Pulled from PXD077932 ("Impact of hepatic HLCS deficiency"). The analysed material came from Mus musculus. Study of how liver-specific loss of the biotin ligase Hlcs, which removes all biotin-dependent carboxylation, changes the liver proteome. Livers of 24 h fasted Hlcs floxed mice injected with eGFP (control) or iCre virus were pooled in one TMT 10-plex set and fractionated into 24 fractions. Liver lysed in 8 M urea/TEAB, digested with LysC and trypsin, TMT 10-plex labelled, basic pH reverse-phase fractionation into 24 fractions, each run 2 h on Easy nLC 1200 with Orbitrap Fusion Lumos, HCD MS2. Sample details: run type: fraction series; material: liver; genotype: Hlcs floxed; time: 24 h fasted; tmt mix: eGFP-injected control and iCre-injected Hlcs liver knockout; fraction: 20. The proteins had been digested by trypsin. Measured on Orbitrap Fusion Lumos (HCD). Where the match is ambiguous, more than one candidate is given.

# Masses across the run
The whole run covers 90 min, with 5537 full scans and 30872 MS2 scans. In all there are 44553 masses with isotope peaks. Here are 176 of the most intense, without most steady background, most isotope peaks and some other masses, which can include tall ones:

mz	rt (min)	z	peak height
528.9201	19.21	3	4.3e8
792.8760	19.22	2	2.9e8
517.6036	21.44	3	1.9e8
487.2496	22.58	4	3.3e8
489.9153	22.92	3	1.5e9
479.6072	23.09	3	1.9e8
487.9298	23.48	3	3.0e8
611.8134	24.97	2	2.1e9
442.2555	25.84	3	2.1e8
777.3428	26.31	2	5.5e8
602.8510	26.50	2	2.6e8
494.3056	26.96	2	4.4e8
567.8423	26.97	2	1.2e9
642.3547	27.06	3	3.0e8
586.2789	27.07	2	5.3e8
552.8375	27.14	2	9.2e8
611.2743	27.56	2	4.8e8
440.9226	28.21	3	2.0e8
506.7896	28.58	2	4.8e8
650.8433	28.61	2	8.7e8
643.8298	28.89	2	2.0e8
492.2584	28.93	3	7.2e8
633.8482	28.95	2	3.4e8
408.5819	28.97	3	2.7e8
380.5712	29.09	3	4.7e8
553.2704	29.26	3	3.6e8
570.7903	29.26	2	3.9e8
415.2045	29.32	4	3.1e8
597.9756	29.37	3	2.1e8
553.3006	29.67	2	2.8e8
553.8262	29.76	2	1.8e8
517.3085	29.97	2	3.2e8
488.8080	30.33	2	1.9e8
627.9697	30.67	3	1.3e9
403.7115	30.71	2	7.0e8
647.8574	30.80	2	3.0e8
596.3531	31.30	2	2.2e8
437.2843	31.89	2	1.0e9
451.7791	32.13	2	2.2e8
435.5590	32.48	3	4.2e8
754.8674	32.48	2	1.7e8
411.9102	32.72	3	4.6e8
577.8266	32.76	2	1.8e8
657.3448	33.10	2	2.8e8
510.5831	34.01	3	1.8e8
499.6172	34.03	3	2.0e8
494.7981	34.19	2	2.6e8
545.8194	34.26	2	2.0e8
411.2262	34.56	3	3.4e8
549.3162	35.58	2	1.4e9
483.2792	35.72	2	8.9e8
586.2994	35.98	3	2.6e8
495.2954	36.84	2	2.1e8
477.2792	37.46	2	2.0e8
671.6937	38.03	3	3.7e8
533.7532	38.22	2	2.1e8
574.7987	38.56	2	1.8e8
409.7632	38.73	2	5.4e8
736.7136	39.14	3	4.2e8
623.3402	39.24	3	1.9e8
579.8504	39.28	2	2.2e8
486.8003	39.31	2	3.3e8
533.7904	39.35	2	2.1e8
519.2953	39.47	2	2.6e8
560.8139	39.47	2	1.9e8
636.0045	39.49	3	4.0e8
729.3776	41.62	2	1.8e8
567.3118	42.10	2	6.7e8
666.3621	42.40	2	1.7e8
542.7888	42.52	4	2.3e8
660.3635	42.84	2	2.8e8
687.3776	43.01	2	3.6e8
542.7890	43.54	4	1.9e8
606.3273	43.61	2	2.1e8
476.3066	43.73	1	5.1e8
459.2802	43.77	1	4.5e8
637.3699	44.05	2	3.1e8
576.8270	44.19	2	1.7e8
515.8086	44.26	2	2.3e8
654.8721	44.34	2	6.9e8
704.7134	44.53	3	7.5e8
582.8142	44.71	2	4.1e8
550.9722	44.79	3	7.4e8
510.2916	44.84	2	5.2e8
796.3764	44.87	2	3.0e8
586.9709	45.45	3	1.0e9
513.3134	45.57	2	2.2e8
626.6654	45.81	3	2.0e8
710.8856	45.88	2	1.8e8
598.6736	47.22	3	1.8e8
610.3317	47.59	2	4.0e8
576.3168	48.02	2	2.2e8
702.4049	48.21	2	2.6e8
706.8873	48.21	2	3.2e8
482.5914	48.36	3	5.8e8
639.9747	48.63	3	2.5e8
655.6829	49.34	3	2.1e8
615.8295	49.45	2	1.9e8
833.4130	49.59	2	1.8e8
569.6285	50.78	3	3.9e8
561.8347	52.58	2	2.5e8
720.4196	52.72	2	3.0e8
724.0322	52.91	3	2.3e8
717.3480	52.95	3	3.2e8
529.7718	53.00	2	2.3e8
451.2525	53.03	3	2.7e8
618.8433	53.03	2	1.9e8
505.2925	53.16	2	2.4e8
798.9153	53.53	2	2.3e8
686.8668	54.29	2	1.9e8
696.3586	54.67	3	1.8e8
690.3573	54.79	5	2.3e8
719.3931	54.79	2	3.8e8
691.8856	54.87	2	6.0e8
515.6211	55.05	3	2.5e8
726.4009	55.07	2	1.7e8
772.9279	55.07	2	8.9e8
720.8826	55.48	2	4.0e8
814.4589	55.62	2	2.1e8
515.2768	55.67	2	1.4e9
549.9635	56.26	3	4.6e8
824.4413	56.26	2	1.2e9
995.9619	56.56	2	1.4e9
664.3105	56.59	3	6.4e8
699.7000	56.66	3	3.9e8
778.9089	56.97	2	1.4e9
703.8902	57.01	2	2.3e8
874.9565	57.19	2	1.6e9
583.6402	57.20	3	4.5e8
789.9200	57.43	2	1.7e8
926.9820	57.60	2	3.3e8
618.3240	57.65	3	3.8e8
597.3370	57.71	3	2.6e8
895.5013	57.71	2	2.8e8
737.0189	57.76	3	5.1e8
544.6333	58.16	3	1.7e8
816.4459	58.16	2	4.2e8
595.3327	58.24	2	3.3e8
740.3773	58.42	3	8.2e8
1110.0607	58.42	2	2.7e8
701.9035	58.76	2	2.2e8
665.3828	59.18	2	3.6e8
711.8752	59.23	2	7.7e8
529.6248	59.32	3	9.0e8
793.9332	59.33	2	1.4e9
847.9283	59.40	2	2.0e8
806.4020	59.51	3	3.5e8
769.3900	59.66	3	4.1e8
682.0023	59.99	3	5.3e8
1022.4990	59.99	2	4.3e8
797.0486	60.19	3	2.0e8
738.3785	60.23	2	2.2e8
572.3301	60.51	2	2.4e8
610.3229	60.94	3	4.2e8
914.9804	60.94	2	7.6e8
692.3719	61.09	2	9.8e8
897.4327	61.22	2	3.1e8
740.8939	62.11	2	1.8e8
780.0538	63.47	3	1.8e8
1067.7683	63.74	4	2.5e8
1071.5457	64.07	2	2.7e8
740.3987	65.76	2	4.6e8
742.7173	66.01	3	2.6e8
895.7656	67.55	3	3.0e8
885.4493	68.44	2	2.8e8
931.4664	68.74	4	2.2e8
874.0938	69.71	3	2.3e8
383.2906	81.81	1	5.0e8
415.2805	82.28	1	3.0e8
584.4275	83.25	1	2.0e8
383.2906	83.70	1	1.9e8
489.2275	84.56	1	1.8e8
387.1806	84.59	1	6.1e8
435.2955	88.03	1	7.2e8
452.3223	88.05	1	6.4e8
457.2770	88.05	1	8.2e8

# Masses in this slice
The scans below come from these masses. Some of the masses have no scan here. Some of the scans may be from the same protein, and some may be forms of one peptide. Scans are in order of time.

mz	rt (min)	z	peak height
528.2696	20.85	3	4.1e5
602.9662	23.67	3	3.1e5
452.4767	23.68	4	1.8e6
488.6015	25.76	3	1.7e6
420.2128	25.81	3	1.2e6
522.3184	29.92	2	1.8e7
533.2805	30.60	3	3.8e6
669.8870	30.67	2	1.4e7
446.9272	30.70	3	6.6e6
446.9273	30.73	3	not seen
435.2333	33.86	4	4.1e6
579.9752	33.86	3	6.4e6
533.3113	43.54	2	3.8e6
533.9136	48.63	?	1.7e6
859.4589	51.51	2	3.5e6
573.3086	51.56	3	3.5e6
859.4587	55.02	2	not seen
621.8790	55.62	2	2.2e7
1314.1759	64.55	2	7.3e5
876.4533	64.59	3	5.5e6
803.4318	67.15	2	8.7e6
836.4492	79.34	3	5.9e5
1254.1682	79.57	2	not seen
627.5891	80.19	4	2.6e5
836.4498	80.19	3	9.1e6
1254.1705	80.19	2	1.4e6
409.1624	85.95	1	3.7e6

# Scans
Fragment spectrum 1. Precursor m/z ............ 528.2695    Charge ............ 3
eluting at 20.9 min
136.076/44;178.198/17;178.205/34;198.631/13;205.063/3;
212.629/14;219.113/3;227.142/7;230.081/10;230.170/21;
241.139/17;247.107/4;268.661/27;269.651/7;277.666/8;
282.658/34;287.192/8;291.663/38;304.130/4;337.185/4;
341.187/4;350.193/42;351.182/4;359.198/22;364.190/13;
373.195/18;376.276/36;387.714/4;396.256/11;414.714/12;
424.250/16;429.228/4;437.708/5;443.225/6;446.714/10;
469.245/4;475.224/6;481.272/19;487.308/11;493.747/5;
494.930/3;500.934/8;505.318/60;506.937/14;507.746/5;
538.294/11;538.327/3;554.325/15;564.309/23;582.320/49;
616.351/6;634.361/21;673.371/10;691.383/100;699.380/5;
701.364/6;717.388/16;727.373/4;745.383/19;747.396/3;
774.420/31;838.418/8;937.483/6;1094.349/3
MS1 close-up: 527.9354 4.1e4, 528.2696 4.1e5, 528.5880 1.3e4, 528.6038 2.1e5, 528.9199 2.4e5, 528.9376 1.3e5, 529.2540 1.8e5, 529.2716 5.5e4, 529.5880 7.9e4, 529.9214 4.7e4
Possible identities: {"(tmt)-GHGTYM(ox)GEEK(tmt)": 0.99}
Protein: Exosome complex component RRP4 (Exosc2, Q8VBV3)
What each peak is: imm Y (136.076) | internal M(ox)G (205.063) | b2++ (212.629) | tag ion (230.170) | b3++ (241.139) | b4-H2O++ (282.658) | b1 (287.192) | b4++ (291.663) | b5-H2O++ (364.190) | b5++ (373.195) | y1 (376.276) | a2 (396.256) | b2 (424.250) | b6-H2O++ (437.708) | b6++ (446.714) | b7++ (475.224) | b3 (481.272) | y2-H2O (487.308) | y2 (505.318) | precursor-CH4SO+++ (506.937) | a4 (554.325) | b4-H2O (564.309) | b4 (582.320) | y3-H2O (616.351) | y3 (634.361) | y4-H2O (673.371) | y4 (691.383) | a5 (717.388) | b5-H2O (727.373) | b5 (745.383) | y5-CH4SO (774.420) | y5 (838.418) | y6-CH4SO (937.483)

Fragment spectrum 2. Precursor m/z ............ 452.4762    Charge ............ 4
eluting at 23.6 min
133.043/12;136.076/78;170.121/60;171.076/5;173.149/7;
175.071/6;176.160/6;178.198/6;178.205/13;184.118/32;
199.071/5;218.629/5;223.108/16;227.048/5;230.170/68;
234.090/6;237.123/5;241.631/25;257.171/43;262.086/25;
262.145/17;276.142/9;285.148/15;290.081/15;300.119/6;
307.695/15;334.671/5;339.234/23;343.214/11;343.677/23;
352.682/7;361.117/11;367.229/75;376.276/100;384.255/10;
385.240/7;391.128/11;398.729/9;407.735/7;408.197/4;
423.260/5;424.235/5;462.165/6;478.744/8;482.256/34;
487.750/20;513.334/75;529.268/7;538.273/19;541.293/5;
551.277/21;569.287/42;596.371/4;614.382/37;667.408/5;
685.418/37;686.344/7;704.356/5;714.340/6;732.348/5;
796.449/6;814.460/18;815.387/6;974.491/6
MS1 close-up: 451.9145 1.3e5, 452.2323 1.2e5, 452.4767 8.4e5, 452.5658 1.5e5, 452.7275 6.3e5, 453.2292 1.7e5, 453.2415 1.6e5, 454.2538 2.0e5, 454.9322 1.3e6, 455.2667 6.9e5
Possible identities: {"(tmt)-HN(deam)SYTC(cam)EATHK(tmt)": 0.99}
Protein: ENSMUSG00000076577 protein (Igkv8-30, Q52L64)
What each peak is: imm C(cam) (133.043) | imm Y (136.076) | b1++ (184.118) | tag ion (230.170) | internal TC(cam)-CO (234.090) | b2++ (241.631) | y2++ (257.171) | internal TC(cam) (262.086) | b3-H2O++ (276.142) | b3++ (285.148) | internal C(cam)E (290.081) | y3++ (307.695) | a1 (339.234) | y4++ (343.214) | internal C(cam)EA (361.117) | b1 (367.229) | y1 (376.276) | internal TC(cam)E (391.128) | y5-H2O++ (398.729) | y5++ (407.735) | b5-H2O++ (408.197) | internal TC(cam)EA (462.165) | y6-H2O++ (478.744) | b2 (482.256) | y6++ (487.750) | y2 (513.334) | y7-H2O++ (529.268) | y7++ (538.273) | a3 (541.293) | b3-H2O (551.277) | b3 (569.287) | y3-H2O (596.371) | y3 (614.382) | y4-H2O (667.408) | y4 (685.418) | a4 (704.356) | b4-H2O (714.340) | b4 (732.348) | y5-H2O (796.449) | y5 (814.460) | b5-H2O (815.387) | y6 (974.491)

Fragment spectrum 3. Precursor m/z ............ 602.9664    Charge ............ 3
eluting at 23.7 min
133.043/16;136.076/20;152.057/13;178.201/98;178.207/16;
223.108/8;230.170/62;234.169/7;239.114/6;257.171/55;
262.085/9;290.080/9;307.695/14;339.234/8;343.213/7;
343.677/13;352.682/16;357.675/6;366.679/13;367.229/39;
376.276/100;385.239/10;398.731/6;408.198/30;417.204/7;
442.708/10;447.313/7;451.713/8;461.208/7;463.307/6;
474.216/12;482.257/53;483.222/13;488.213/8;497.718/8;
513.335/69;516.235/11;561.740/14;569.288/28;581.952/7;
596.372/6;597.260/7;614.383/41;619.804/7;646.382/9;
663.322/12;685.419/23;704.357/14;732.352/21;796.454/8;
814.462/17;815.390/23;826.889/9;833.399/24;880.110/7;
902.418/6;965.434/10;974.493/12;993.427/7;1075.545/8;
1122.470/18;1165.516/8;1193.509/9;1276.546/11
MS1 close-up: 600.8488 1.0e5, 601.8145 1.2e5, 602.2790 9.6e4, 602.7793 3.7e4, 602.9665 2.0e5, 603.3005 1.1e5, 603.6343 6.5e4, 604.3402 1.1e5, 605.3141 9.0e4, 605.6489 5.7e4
The same neutral mass as scan 2, at another charge and at about the same time. Recurring here: scan 2's y2, y2++, y3, y3++, y4, y4++, y5 and y6.
Possible identities: {"(tmt)-HN(deam)SYTC(cam)EATHK(tmt)": 0.99}
Protein: ENSMUSG00000076577 protein (Igkv8-30, Q52L64)
What each peak is: imm C(cam) (133.043) | imm Y (136.076) | tag ion (230.170) | internal TH (239.114) | y2++ (257.171) | internal TC(cam) (262.085) | internal C(cam)E (290.080) | y3++ (307.695) | a1 (339.234) | y4++ (343.213) | b4-H2O++ (357.675) | b4++ (366.679) | b1 (367.229) | y1 (376.276) | y5-H2O++ (398.731) | b5-H2O++ (408.198) | b5++ (417.204) | b2 (482.257) | b6-H2O++ (488.213) | y2 (513.335) | b7++ (561.740) | b3 (569.288) | y3-H2O (596.372) | b8++ (597.260) | y3 (614.383) | y8++ (619.804) | y9++ (663.322) | y4 (685.419) | a4 (704.357) | b4 (732.352) | y5-H2O (796.454) | y5 (814.462) | b5-H2O (815.390) | b5 (833.399) | a6 (965.434) | y6 (974.493) | b6 (993.427) | y7 (1075.545) | b7 (1122.470) | a8 (1165.516) | b8 (1193.509) | b9-H2O (1276.546)

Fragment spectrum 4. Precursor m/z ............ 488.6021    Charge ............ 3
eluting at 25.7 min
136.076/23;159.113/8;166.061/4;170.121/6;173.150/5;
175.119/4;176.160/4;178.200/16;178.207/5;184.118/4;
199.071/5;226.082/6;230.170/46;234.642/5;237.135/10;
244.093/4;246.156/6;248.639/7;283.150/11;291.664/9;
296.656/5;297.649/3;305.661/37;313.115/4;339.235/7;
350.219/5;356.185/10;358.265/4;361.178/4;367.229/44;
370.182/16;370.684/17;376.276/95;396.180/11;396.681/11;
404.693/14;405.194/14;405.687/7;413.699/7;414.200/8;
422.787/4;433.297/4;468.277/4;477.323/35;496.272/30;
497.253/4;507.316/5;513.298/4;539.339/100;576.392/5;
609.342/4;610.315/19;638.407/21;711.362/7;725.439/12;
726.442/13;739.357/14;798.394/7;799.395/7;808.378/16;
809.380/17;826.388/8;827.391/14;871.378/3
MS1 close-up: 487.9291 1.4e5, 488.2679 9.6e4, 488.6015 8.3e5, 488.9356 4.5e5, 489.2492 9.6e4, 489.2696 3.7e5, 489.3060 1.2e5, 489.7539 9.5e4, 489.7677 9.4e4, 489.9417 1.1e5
Possible identities: {"(tmt)-HENESVYK(tmt)": 0.99}
Protein: Importin subunit alpha-1 (Kpna2, P52293)
What each peak is: imm Y (136.076) | b1++ (184.118) | internal EN-H2O (226.082) | tag ion (230.170) | internal EN (244.093) | b2++ (248.639) | b3-H2O++ (296.656) | b3++ (305.661) | a1 (339.235) | y1-H2O (358.265) | b4-H2O++ (361.178) | b1 (367.229) | b4++ (370.182) | y1 (376.276) | b5-H2O++ (404.693) | b5-H2O++ isotope (405.194) | b5++ (413.699) | a2 (468.277) | b2 (496.272) | y2 (539.339) | b3 (610.315) | y3 (638.407) | a4 (711.362) | y4 (725.439) | b4 (739.357) | a5 (798.394) | b5-H2O (808.378) | b5 (826.388)

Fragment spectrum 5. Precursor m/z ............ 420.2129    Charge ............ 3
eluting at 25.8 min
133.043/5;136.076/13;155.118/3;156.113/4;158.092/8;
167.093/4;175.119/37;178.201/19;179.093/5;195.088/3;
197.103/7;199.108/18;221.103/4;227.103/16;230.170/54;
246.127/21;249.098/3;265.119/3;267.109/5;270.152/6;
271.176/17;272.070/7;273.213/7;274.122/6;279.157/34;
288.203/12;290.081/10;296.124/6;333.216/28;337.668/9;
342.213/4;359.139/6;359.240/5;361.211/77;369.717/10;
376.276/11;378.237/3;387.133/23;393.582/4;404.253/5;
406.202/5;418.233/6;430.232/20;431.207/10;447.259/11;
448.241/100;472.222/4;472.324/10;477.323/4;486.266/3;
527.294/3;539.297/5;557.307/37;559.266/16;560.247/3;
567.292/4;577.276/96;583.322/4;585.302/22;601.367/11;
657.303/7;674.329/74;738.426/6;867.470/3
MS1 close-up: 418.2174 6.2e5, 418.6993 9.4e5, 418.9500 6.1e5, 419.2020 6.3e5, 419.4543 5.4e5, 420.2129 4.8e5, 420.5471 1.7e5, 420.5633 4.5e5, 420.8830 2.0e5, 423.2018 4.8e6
Possible identities: {"(tmt)-MSHPEC(cam)IR": 0.99}
Protein: Inhibitor of carbonic anhydrase (Inhca, Q9DBD0)
What each peak is: imm C(cam) (133.043) | y1-NH3 (158.092) | y1 (175.119) | internal PE-CO (199.108) | internal PE (227.103) | tag ion (230.170) | internal C(cam)I-CO (246.127) | y2-NH3 (271.176) | internal EC(cam)-H2O (272.070) | internal C(cam)I (274.122) | y2 (288.203) | internal EC(cam) (290.081) | a1 (333.216) | y5++ (337.668) | b1 (361.211) | internal PEC(cam) (387.133) | b5++ (406.202) | b2-H2O (430.232) | y3-NH3 (431.207) | b2 (448.241) | a3 (557.307) | y4-H2O (559.266) | y4-NH3 (560.247) | b3-H2O (567.292) | y4 (577.276) | b3 (585.302) | y5-NH3 (657.303) | y5 (674.329)

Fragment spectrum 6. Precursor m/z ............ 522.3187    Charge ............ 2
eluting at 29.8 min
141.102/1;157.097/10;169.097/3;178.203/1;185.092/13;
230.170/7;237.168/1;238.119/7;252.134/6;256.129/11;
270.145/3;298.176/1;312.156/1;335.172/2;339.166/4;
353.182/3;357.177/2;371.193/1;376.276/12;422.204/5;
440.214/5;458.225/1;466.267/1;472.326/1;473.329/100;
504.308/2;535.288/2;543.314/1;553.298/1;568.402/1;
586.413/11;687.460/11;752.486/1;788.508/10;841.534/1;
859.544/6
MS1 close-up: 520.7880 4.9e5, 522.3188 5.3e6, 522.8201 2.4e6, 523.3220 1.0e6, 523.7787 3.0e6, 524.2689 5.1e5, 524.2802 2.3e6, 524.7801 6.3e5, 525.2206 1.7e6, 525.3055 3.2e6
Possible identities: {"SPATTLPK(tmt)": 0.99}
Protein: Microtubule-associated protein 4 (Map4, P27546)
What each peak is: internal PA-CO (141.102) | a2 (157.097) | internal PA (169.097) | b2 (185.092) | tag ion (230.170) | b3-H2O (238.119) | internal PAT-H2O (252.134) | b3 (256.129) | internal PAT (270.145) | b4-H2O (339.166) | b4 (357.177) | internal PATT (371.193) | y1 (376.276) | b5-H2O (440.214) | b5 (458.225) | y2 (473.329) | b6-H2O (553.298) | y3-H2O (568.402) | y3 (586.413) | y4 (687.460) | y5 (788.508) | y6-H2O (841.534) | y6 (859.544)

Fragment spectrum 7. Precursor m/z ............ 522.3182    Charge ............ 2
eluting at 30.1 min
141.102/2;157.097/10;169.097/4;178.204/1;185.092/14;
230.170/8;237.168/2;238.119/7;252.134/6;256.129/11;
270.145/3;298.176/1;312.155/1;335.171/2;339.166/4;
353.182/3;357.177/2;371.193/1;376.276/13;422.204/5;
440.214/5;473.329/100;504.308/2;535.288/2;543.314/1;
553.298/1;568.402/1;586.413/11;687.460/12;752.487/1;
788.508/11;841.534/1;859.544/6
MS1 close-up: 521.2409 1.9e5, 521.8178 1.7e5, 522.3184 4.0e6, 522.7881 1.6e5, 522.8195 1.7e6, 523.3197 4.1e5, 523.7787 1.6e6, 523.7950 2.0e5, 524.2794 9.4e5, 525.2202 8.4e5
The same precursor as scan 6 and at about the same time. Recurring here: scan 6's b3, b4, y1, y2, y3, y4, y5 and y6.
Possible identities: {"SPATTLPK(tmt)": 0.99}
Protein: Microtubule-associated protein 4 (Map4, P27546)
What each peak is: internal PA-CO (141.102) | a2 (157.097) | internal PA (169.097) | b2 (185.092) | tag ion (230.170) | b3-H2O (238.119) | internal PAT-H2O (252.134) | b3 (256.129) | internal PAT (270.145) | b4-H2O (339.166) | b4 (357.177) | internal PATT (371.193) | y1 (376.276) | b5-H2O (440.214) | y2 (473.329) | b6-H2O (553.298) | y3-H2O (568.402) | y3 (586.413) | y4 (687.460) | y5 (788.508) | y6-H2O (841.534) | y6 (859.544)

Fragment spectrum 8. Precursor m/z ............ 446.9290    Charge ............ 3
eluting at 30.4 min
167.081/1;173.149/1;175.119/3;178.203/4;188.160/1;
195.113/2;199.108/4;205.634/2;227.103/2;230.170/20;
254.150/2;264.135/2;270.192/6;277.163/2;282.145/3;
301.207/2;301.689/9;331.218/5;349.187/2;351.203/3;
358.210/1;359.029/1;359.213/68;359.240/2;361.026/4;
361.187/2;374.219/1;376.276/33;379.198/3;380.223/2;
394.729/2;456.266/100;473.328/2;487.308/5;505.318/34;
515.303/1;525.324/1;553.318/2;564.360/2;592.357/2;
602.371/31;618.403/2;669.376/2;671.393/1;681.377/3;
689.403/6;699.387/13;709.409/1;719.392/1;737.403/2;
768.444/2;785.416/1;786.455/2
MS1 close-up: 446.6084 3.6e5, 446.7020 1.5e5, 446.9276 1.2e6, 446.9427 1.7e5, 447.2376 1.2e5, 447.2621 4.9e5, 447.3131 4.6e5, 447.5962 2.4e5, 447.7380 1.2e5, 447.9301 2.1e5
Possible identities: {"(tmt)-EPPPSPEK(tmt)": 0.99}
Protein: Microtubule-associated protein 4 (Map4, P27546) (or a close relative)
What each peak is: internal PP (195.113) | internal PE-CO (199.108) | internal PE (227.103) | tag ion (230.170) | internal PPS-H2O (264.135) | internal PPS (282.145) | y3++ (301.689) | a1 (331.218) | b1 (359.213) | y1 (376.276) | internal PPPS (379.198) | b2 (456.266) | y2-H2O (487.308) | y2 (505.318) | a3 (525.324) | b3 (553.318) | y3 (602.371) | y4-H2O (671.393) | y4 (689.403) | a5 (709.409) | b5-H2O (719.392) | b5 (737.403) | y5-H2O (768.444) | y5 (786.455)

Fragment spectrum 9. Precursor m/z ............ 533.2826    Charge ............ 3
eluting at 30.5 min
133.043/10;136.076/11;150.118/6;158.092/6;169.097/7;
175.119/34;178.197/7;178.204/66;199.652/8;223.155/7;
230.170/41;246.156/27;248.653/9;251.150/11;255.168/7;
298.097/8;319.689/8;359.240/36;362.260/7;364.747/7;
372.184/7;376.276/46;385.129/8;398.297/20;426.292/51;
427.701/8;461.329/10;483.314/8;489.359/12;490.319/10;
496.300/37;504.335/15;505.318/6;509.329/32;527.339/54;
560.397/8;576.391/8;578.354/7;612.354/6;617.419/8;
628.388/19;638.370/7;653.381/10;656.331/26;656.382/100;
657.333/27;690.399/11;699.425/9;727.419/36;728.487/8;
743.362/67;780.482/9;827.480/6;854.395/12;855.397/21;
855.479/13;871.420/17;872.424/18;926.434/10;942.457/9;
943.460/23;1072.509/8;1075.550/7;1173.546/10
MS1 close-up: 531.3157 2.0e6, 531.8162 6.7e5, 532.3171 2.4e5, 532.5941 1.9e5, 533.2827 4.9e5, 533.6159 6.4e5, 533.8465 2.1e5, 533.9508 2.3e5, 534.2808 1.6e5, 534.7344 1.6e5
Possible identities: {"(tmt)-PVTEAQSC(cam)HLAR": 0.99}
Protein: Inhibitor of carbonic anhydrase (Inhca, Q9DBD0)
What each peak is: imm C(cam) (133.043) | y1-NH3 (158.092) | y1 (175.119) | internal HL-CO (223.155) | tag ion (230.170) | y2 (246.156) | y4++ (248.653) | internal HL (251.150) | internal C(cam)H (298.097) | y3 (359.240) | y6++ (372.184) | internal SC(cam)H (385.129) | a2 (398.297) | b2 (426.292) | y7-NH3++ (427.701) | y4 (496.300) | b3-H2O (509.329) | b3 (527.339) | a4 (628.388) | b4-H2O (638.370) | y5 (656.331) | b4 (656.382) | a5 (699.425) | b5 (727.419) | y6 (743.362) | a6 (827.480) | y7-NH3 (854.395) | b6 (855.479) | y7 (871.420) | y7 isotope (872.424) | y8 (942.457)

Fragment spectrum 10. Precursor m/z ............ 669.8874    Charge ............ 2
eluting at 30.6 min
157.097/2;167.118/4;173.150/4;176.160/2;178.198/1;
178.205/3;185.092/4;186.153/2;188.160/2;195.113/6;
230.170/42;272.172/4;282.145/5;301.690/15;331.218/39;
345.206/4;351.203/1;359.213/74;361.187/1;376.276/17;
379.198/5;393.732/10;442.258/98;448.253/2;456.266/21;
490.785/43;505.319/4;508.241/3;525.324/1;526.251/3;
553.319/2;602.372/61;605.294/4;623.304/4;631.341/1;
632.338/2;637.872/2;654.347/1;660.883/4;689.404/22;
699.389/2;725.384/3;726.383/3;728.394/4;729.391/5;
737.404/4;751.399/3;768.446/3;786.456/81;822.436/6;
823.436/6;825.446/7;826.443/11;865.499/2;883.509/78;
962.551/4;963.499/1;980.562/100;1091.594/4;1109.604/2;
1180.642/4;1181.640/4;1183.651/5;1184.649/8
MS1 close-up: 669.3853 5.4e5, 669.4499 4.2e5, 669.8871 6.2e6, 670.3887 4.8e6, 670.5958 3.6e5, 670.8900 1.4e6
The same neutral mass as scan 8, at another charge and at about the same time. Shared peaks include scan 8's b2, b3, b5, y1, y2, y3, y4 and y5.
Possible identities: {"(tmt)-EPPPSPEK(tmt)": 0.99}
Protein: Microtubule-associated protein 4 (Map4, P27546) (or a close relative)
What each peak is: internal PS-CO (157.097) | internal PP-CO (167.118) | internal PS (185.092) | internal PP (195.113) | tag ion (230.170) | internal PPS (282.145) | a1 (331.218) | y4++ (345.206) | b1 (359.213) | y1 (376.276) | internal PPPS (379.198) | y5++ (393.732) | y6++ (442.258) | b2 (456.266) | y7++ (490.785) | y2 (505.319) | internal PPSPE (508.241) | a3 (525.324) | b3 (553.319) | y3 (602.372) | internal PPPSPE (605.294) | precursor-H2O++ (660.883) | y4 (689.404) | b5 (737.404) | y5-H2O (768.446) | y5 (786.456) | y6-H2O (865.499) | y6 (883.509) | y7-H2O (962.551) | b7 (963.499) | y7 (980.562)

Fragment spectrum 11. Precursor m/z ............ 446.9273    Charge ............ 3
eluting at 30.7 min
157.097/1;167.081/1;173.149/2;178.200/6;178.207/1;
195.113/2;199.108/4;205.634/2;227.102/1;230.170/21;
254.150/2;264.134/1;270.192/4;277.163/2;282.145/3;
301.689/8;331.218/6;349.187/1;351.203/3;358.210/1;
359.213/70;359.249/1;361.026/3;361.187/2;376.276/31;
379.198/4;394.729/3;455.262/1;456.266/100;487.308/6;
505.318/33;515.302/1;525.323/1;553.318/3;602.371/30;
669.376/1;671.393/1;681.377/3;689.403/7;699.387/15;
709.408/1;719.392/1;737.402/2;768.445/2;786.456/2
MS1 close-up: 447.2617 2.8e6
Same neutral mass as scan 10, in a different charge state and at about the same time. Shared peaks include scan 10's b2, b3, b5, y1, y2, y3, y4 and y5.
Possible identities: {"(tmt)-EPPPSPEK(tmt)": 0.99}
Protein: Microtubule-associated protein 4 (Map4, P27546) (or a close relative)
What each peak is: internal PP (195.113) | internal PE-CO (199.108) | internal PE (227.102) | tag ion (230.170) | internal PPS-H2O (264.134) | internal PPS (282.145) | y3++ (301.689) | a1 (331.218) | b1 (359.213) | y1-NH3 (359.249) | y1 (376.276) | internal PPPS (379.198) | b2 (456.266) | y2-H2O (487.308) | y2 (505.318) | a3 (525.323) | b3 (553.318) | y3 (602.371) | y4-H2O (671.393) | y4 (689.403) | a5 (709.408) | b5-H2O (719.392) | b5 (737.402) | y5-H2O (768.445) | y5 (786.456)

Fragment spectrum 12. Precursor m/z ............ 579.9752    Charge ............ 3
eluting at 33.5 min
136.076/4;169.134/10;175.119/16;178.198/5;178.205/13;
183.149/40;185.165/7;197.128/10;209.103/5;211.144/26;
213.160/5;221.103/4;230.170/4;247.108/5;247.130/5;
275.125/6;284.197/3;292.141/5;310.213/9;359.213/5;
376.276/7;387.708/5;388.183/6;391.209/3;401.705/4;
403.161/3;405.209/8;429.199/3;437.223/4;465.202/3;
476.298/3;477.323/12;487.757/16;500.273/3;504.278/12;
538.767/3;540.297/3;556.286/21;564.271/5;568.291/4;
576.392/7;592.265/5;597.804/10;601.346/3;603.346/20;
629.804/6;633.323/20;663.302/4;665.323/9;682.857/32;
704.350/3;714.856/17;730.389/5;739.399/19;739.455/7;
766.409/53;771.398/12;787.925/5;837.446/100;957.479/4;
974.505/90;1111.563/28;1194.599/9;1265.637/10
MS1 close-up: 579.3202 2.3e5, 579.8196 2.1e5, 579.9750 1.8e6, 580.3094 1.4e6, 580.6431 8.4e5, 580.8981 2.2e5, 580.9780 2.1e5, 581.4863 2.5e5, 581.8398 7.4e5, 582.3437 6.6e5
Possible identities: {"VPLVAM(ox)HHAYVVTER": 0.99}
Protein: Sarcosine dehydrogenase, mitochondrial (Sardh, Q99LB7)
What each peak is: imm Y (136.076) | a2 (169.134) | y1 (175.119) | internal PL-CO (183.149) | internal LV-CO (185.165) | b2 (197.128) | internal HA (209.103) | internal PL (211.144) | internal LV (213.160) | internal HH-CO (247.130) | internal HH (275.125) | internal LVA (284.197) | b3 (310.213) | y3-NH3 (388.183) | y3 (405.209) | y8++ (487.757) | y4 (504.278) | y9++ (556.286) | b10++ (568.291) | y10-CH4SO++ (597.804) | y5 (603.346) | y10++ (629.804) | y11-CH4SO++ (633.323) | y11++ (665.323) | y12-CH4SO++ (682.857) | y12++ (714.856) | y13-CH4SO++ (739.399) | y6 (766.409) | y13++ (771.398) | y7 (837.446) | y8-NH3 (957.479) | y8 (974.505) | y9 (1111.563) | y10-CH4SO (1194.599) | y11-CH4SO (1265.637)

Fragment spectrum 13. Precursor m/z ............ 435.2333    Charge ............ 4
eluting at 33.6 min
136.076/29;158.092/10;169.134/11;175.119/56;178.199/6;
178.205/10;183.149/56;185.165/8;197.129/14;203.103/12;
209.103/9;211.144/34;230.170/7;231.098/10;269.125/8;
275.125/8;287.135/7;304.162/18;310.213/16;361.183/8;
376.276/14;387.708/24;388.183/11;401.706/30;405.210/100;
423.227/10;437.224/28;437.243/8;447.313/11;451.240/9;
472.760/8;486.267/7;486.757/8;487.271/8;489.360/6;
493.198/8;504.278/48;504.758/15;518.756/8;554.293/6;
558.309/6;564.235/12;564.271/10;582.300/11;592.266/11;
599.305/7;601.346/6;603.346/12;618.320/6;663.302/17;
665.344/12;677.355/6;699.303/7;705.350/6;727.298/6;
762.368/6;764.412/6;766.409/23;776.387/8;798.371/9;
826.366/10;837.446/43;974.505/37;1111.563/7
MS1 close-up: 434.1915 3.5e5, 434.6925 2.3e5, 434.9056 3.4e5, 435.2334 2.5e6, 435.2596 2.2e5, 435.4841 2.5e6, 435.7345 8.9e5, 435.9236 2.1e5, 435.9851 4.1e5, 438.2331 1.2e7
Same neutral mass as scan 12, in a different charge state and at about the same time. The peaks in common include scan 12's y1, y3, y4, y5, y6, y7, y8 and y9.
Possible identities: {"VPLVAM(ox)HHAYVVTER": 0.95}
Protein: Sarcosine dehydrogenase, mitochondrial (Sardh, Q99LB7)
What each peak is: imm Y (136.076) | y1-NH3 (158.092) | a2 (169.134) | y1 (175.119) | internal PL-CO (183.149) | b2 (197.129) | internal TE-CO (203.103) | internal HA (209.103) | internal PL (211.144) | internal TE (231.098) | internal HH (275.125) | y2-NH3 (287.135) | y2 (304.162) | b3 (310.213) | y3-NH3 (388.183) | y3 (405.210) | b8++ (451.240) | y4-H2O (486.267) | b9++ (486.757) | internal AM(ox)HH (493.198) | y4 (504.278) | y5 (603.346) | internal PLVAM(ox)H (665.344) | b7 (764.412) | y6 (766.409) | y7 (837.446) | y8 (974.505) | y9 (1111.563)

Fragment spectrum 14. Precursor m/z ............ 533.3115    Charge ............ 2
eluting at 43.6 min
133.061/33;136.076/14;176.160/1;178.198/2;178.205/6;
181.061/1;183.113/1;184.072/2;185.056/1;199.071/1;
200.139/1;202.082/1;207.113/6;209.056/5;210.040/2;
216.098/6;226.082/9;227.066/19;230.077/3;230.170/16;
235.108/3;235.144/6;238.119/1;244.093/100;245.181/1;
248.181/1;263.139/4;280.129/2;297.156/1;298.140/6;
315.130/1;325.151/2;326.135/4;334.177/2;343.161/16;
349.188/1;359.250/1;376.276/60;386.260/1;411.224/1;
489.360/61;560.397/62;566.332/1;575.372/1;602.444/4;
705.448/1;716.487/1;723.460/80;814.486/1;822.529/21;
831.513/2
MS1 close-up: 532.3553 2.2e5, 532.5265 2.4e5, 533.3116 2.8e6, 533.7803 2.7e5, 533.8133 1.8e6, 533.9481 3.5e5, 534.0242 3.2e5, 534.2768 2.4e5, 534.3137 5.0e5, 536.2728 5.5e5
Possible identities: {"DQVYALK(tmt)": 0.99}
Protein: Exportin-7 (Xpo7, Q9EPK7)
What each peak is: imm Y (136.076) | internal YA-CO (207.113) | a2 (216.098) | b2-H2O (226.082) | b2-NH3 (227.066) | tag ion (230.170) | internal YA (235.108) | internal VY-CO (235.144) | b2 (244.093) | internal VY (263.139) | b3-H2O (325.151) | b3-NH3 (326.135) | internal VYA (334.177) | b3 (343.161) | y1-NH3 (359.250) | y1 (376.276) | y2 (489.360) | y3 (560.397) | y4-H2O (705.448) | y4 (723.460) | y5 (822.529)

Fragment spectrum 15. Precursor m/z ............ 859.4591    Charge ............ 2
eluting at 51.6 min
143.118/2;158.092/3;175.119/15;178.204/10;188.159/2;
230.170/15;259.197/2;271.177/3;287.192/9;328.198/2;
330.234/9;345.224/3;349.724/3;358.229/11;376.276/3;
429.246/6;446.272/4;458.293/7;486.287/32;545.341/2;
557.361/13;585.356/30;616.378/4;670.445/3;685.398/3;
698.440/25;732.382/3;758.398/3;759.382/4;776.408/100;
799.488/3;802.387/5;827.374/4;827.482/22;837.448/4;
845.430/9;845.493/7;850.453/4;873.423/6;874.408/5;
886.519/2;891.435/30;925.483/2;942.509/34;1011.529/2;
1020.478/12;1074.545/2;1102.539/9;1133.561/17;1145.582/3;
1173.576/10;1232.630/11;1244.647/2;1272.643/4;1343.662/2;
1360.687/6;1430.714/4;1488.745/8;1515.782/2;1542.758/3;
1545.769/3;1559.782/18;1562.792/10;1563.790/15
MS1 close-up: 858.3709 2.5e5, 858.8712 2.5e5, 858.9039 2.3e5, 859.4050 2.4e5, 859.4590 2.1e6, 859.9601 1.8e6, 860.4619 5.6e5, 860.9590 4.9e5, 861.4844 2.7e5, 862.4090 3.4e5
Possible identities: {"(tmt)-GAQVIEN(deam)C(cam)AVTGIR": 0.99}
Protein: Sarcosine dehydrogenase, mitochondrial (Sardh, Q99LB7)
What each peak is: y1-NH3 (158.092) | y1 (175.119) | tag ion (230.170) | a1 (259.197) | y2-NH3 (271.177) | b1 (287.192) | y3-NH3 (328.198) | a2 (330.234) | y3 (345.224) | b2 (358.229) | y4-NH3 (429.246) | y4 (446.272) | a3 (458.293) | b3 (486.287) | y5 (545.341) | a4 (557.361) | b4 (585.356) | y6 (616.378) | a5 (670.445) | b5 (698.440) | y7-H2O (758.398) | y7-NH3 (759.382) | y7 (776.408) | a6 (799.488) | b6 (827.482) | precursor-H2O++ (850.453) | y8-H2O (873.423) | y8-NH3 (874.408) | y8 (891.435) | b7-NH3 (925.483) | b7 (942.509) | y9 (1020.478) | a8 (1074.545) | b8 (1102.539) | y10 (1133.561) | a9 (1145.582) | b9 (1173.576) | y11 (1232.630) | a10 (1244.647) | b10 (1272.643) | y12-NH3 (1343.662) | y12 (1360.687) | b12 (1430.714)

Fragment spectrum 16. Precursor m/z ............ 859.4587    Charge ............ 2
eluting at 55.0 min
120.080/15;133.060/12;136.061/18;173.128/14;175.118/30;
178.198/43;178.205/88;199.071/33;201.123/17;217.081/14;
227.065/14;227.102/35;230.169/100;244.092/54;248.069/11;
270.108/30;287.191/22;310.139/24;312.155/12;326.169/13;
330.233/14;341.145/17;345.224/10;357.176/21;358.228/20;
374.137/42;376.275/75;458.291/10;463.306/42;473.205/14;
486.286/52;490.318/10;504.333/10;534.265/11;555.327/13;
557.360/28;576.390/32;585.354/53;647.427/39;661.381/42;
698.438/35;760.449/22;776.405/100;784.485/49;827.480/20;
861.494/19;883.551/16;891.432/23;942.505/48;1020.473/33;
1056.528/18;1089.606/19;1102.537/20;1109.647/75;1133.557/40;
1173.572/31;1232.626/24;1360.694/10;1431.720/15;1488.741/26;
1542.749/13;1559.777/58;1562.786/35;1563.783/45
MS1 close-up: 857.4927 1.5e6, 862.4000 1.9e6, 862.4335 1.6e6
The same precursor as scan 15, but 3 min later. The peaks in common include that scan's y1, y3, y7, y8, y9, y10, y11 and y12.
Possible identities: {"(tmt)-GAQVIEN(deam)C(cam)AVTGIR": 0.99}
Protein: Sarcosine dehydrogenase, mitochondrial (Sardh, Q99LB7)
What each peak is: y1 (175.118) | tag ion (230.169) | b1 (287.191) | a2 (330.233) | y3 (345.224) | b2 (358.228) | a3 (458.291) | b3 (486.286) | a4 (557.360) | b4 (585.354) | b5 (698.438) | y7 (776.405) | b6 (827.480) | y8 (891.432) | b7 (942.505) | y9 (1020.473) | b8 (1102.537) | y10 (1133.557) | b9 (1173.572) | y11 (1232.626) | y12 (1360.694) | y13 (1431.720)

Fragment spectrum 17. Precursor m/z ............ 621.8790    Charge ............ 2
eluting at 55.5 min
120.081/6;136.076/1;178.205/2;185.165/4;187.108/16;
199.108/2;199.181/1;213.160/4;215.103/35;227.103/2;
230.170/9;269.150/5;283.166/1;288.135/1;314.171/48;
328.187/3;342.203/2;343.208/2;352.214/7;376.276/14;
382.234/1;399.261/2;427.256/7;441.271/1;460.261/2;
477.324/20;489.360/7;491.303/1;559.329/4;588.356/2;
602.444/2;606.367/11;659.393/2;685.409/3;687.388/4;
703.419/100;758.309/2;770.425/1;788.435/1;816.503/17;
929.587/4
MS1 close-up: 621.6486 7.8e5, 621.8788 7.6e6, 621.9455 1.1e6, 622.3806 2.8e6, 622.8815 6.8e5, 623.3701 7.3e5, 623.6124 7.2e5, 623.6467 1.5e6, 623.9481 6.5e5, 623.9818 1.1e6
Possible identities: {"DVVILPETK(tmt)": 0.99}
Protein: Microtubule-associated protein 4 (Map4, P27546)
What each peak is: internal VI-CO (185.165) | a2 (187.108) | internal PE-CO (199.108) | internal VI (213.160) | b2 (215.103) | internal PE (227.103) | tag ion (230.170) | b3 (314.171) | y4-H2O++ (343.208) | y4++ (352.214) | y1 (376.276) | a4 (399.261) | b4 (427.256) | y2 (477.324) | y3-H2O (588.356) | y3 (606.367) | y4-H2O (685.409) | y4 (703.419) | y5 (816.503) | y6 (929.587)

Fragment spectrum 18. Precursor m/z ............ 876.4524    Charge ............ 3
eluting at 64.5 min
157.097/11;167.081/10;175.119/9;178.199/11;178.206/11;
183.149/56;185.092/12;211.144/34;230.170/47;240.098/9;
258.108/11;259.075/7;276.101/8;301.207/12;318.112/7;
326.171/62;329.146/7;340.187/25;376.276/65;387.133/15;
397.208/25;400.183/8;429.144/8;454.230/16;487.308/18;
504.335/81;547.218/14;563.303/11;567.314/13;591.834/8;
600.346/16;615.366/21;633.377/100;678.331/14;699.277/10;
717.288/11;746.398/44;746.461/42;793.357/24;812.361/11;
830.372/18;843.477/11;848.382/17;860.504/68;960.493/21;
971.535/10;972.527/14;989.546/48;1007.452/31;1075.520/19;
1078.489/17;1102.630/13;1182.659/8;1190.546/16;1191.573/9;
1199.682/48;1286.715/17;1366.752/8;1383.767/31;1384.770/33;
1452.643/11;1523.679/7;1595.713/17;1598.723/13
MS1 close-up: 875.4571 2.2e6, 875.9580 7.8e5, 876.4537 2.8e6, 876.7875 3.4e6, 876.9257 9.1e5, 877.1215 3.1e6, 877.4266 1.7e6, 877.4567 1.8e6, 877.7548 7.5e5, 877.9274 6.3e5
Possible identities: {"AAEQM(ox)STLPIDAPSPLENLEQK(tmt)": 0.99}
Protein: Microtubule-associated protein 4 (Map4, P27546)
What each peak is: internal PS-CO (157.097) | internal PS-H2O (167.081) | internal LP-CO (183.149) | internal PS (185.092) | internal LP (211.144) | tag ion (230.170) | internal EQ-H2O (240.098) | internal EQ (258.108) | internal QM(ox) (276.101) | internal PID (326.171) | internal AEQ (329.146) | internal PLE (340.187) | y1 (376.276) | internal PIDA (397.208) | b4 (400.183) | internal PLEN (454.230) | y2-NH3 (487.308) | y2 (504.335) | b5 (547.218) | internal PLENL (567.314) | y8-NH3++ (591.834) | y8++ (600.346) | y3-H2O (615.366) | y3 (633.377) | b7-H2O (717.288) | y4 (746.461) | b8-H2O (830.372) | y5-NH3 (843.477) | b8 (848.382) | y5 (860.504) | y6-H2O (971.535) | y6-NH3 (972.527) | y6 (989.546) | y7 (1102.630) | y8-NH3 (1182.659) | y8 (1199.682) | y9 (1286.715) | y10-NH3 (1366.752) | y10 (1383.767) | y10 isotope (1384.770)

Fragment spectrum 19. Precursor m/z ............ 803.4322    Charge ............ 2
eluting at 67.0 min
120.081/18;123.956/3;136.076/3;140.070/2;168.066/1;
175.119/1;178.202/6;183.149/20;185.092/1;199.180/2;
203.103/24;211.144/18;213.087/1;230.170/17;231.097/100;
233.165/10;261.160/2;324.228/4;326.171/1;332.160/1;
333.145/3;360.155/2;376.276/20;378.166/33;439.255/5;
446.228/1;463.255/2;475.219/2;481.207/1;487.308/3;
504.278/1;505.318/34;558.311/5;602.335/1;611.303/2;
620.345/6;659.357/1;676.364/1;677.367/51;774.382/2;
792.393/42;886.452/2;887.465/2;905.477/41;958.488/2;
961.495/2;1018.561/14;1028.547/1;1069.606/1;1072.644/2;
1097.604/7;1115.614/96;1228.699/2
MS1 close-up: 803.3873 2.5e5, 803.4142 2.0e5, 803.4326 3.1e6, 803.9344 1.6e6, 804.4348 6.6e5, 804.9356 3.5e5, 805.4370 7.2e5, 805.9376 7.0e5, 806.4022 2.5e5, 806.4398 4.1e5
Possible identities: {"TEFIPLLDGDEK(tmt)": 0.99}
Protein: Microtubule-associated protein 4 (Map4, P27546)
What each peak is: imm F (120.081) | internal IP-CO (183.149) | a2 (203.103) | internal IP (211.144) | b2-H2O (213.087) | tag ion (230.170) | b2 (231.097) | internal FI-CO (233.165) | internal FI (261.160) | internal IPL (324.228) | b3-H2O (360.155) | y1 (376.276) | b3 (378.166) | internal PLLD (439.255) | y2-H2O (487.308) | y2 (505.318) | y8++ (558.311) | y3-H2O (602.335) | internal PLLDGD (611.303) | y3 (620.345) | y4-H2O (659.357) | y4 (677.367) | y5-H2O (774.382) | y5 (792.393) | y6-H2O (887.465) | y6 (905.477) | y7 (1018.561) | y8-H2O (1097.604) | y8 (1115.614) | y9 (1228.699)

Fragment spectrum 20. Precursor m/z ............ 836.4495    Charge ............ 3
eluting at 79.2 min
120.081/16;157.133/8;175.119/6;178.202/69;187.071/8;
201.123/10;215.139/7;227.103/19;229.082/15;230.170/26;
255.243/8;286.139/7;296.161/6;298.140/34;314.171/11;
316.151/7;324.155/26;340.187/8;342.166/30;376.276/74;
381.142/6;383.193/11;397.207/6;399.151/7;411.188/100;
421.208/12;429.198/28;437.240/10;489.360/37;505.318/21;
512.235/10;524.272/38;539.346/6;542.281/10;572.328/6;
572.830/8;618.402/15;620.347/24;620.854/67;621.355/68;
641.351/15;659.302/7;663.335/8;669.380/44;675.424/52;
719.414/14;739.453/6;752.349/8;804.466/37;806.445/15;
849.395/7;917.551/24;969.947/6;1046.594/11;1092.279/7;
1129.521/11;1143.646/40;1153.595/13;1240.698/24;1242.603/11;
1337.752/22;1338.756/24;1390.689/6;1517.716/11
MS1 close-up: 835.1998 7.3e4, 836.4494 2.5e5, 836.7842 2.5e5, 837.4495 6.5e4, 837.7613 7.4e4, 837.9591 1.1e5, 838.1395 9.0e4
Possible identities: {"(ac)-ADLSLVDALTEPPPEIEGEIK(tmt)": 0.99}
Protein: Microtubule-associated protein 4 (Map4, P27546)
What each peak is: internal DA (187.071) | internal LS (201.123) | internal LT (215.139) | internal EP (227.103) | b2 (229.082) | tag ion (230.170) | internal VDA (286.139) | internal DLS-H2O (298.140) | a3 (314.171) | internal DLS (316.151) | b3-H2O (324.155) | internal PEI (340.187) | b3 (342.166) | y1 (376.276) | b4-H2O (411.188) | internal EPPP (421.208) | b4 (429.198) | internal PPEI (437.240) | y2 (489.360) | b5-H2O (524.272) | b5 (542.281) | y8++ (572.328) | y8++ isotope (572.830) | y3 (618.402) | y9++ (620.854) | y9++ isotope (621.355) | b6 (641.351) | internal PPPEIE (663.335) | y10++ (669.380) | y4 (675.424) | y5 (804.466) | y6 (917.551) | y7 (1046.594) | y8 (1143.646) | y9 (1240.698) | y10 (1337.752) | y10 isotope (1338.756)

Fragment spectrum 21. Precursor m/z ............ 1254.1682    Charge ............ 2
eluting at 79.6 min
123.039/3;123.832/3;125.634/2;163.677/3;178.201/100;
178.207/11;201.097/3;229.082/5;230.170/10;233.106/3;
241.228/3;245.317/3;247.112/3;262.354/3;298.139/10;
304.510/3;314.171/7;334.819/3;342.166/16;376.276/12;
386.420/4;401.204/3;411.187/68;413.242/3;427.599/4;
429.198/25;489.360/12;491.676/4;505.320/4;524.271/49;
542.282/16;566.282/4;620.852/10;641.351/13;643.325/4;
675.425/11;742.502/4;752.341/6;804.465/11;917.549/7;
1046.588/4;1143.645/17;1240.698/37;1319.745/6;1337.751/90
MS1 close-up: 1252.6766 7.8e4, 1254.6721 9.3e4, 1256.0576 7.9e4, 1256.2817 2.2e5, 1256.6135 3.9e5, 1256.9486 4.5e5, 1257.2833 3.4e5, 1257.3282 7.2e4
Same neutral mass as scan 20, in a different charge state and at about the same time. Recurring here: scan 20's y2, y4, y5, y6, y7, y8, y9 and y10.
Possible identities: {"(ac)-ADLSLVDALTEPPPEIEGEIK(tmt)": 0.99}
Protein: Microtubule-associated protein 4 (Map4, P27546)
What each peak is: b2 (229.082) | tag ion (230.170) | a3 (314.171) | b3 (342.166) | y1 (376.276) | a4 (401.204) | b4-H2O (411.187) | b4 (429.198) | y2 (489.360) | b5-H2O (524.271) | b5 (542.282) | internal PPEIE (566.282) | b6 (641.351) | y4 (675.425) | y5 (804.465) | y6 (917.549) | y7 (1046.588) | y8 (1143.645) | y9 (1240.698) | y10-H2O (1319.745) | y10 (1337.751)

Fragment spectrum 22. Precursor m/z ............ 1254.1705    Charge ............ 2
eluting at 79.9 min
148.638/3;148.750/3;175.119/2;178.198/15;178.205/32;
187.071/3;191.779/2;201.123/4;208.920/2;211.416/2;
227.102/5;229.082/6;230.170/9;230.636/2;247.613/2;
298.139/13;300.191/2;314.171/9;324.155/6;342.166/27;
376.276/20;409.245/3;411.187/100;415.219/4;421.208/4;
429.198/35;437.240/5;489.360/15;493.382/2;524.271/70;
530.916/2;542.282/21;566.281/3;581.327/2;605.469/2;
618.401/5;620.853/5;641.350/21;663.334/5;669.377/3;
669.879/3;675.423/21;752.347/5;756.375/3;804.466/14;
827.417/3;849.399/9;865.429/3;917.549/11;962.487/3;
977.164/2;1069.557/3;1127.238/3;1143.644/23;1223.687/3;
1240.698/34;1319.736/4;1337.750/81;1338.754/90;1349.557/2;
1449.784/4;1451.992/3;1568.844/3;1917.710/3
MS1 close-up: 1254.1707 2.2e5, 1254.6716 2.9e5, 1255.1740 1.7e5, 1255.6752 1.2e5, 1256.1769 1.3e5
The same neutral mass as scan 20, in a different charge state. The peaks in common include scan 20's y3, y4, y5, y6, y8, y9, y10 and y10++.
Possible identities: {"(ac)-ADLSLVDALTEPPPEIEGEIK(tmt)": 0.99}
Protein: Microtubule-associated protein 4 (Map4, P27546)
What each peak is: internal DA (187.071) | internal LS (201.123) | internal EP (227.102) | b2 (229.082) | tag ion (230.170) | internal SLV (300.191) | a3 (314.171) | b3-H2O (324.155) | b3 (342.166) | y1 (376.276) | b4-H2O (411.187) | internal SLVD (415.219) | internal EPPP (421.208) | b4 (429.198) | internal PPEI (437.240) | y2 (489.360) | b5-H2O (524.271) | b5 (542.282) | internal PPEIE (566.281) | y3 (618.401) | b6 (641.350) | internal PPPEIE (663.334) | y10++ (669.377) | y10++ isotope (669.879) | y4 (675.423) | b7 (756.375) | y5 (804.466) | b8 (827.417) | y6 (917.549) | y8 (1143.644) | y9 (1240.698) | y10-H2O (1319.736) | y10 (1337.750) | y10 isotope (1338.754)

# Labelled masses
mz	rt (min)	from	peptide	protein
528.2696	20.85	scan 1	(tmt)-GHGTYM(ox)GEEK(tmt)	Exosc2
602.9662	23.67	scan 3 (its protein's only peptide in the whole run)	(tmt)-HN(deam)SYTC(cam)EATHK(tmt)	Igkv8-30 (rests on one peptide)
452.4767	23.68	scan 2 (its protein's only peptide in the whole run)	(tmt)-HN(deam)SYTC(cam)EATHK(tmt)	Igkv8-30 (rests on one peptide)
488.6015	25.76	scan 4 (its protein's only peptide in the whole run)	(tmt)-HENESVYK(tmt)	Kpna2 (rests on one peptide)
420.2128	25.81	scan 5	(tmt)-MSHPEC(cam)IR	Inhca
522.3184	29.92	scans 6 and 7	SPATTLPK(tmt)	Map4
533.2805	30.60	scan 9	(tmt)-PVTEAQSC(cam)HLAR	Inhca
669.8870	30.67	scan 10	(tmt)-EPPPSPEK(tmt)	Map4 (or a close relative)
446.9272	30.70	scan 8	(tmt)-EPPPSPEK(tmt)	Map4 (or a close relative)
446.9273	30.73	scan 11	(tmt)-EPPPSPEK(tmt)	Map4 (or a close relative)
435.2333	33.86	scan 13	VPLVAM(ox)HHAYVVTER	Sardh
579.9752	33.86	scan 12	VPLVAM(ox)HHAYVVTER	Sardh
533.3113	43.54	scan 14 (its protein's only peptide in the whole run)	DQVYALK(tmt)	Xpo7 (rests on one peptide)
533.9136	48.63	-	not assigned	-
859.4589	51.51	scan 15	(tmt)-GAQVIEN(deam)C(cam)AVTGIR	Sardh
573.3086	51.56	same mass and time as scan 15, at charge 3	(tmt)-GAQVIEN(deam)C(cam)AVTGIR	Sardh
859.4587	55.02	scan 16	(tmt)-GAQVIEN(deam)C(cam)AVTGIR	Sardh
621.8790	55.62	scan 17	DVVILPETK(tmt)	Map4
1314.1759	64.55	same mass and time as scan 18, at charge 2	AAEQM(ox)STLPIDAPSPLENLEQK(tmt)	Map4
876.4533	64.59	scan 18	AAEQM(ox)STLPIDAPSPLENLEQK(tmt)	Map4
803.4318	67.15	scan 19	TEFIPLLDGDEK(tmt)	Map4
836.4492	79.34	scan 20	(ac)-ADLSLVDALTEPPPEIEGEIK(tmt)	Map4
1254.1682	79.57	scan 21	(ac)-ADLSLVDALTEPPPEIEGEIK(tmt)	Map4
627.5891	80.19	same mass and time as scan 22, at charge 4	(ac)-ADLSLVDALTEPPPEIEGEIK(tmt)	Map4
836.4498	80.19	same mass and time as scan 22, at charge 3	(ac)-ADLSLVDALTEPPPEIEGEIK(tmt)	Map4
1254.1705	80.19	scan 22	(ac)-ADLSLVDALTEPPPEIEGEIK(tmt)	Map4
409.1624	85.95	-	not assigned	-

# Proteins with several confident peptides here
- Scans 5 and 9: 2 peptides of Inhibitor of carbonic anhydrase (Inhca, Q9DBD0). These scans cover residues 62-69 and 592-603 of its 700 residues.
- Scans 6, 7, 8, 10, 11, 17, 18, 19, 20, 21 and 22: 6 peptides of Microtubule-associated protein 4 (Map4, P27546). These scans cover residues 2-22, 45-56, 487-495, 604-625, 663-670 and 798-805 of its 1125 residues. 1 of the peptides could also come from a close relative.
- Scans 12, 13, 15 and 16: 2 peptides of Sarcosine dehydrogenase, mitochondrial (Sardh, Q99LB7). These scans cover residues 229-242 and 287-301 of its 919 residues.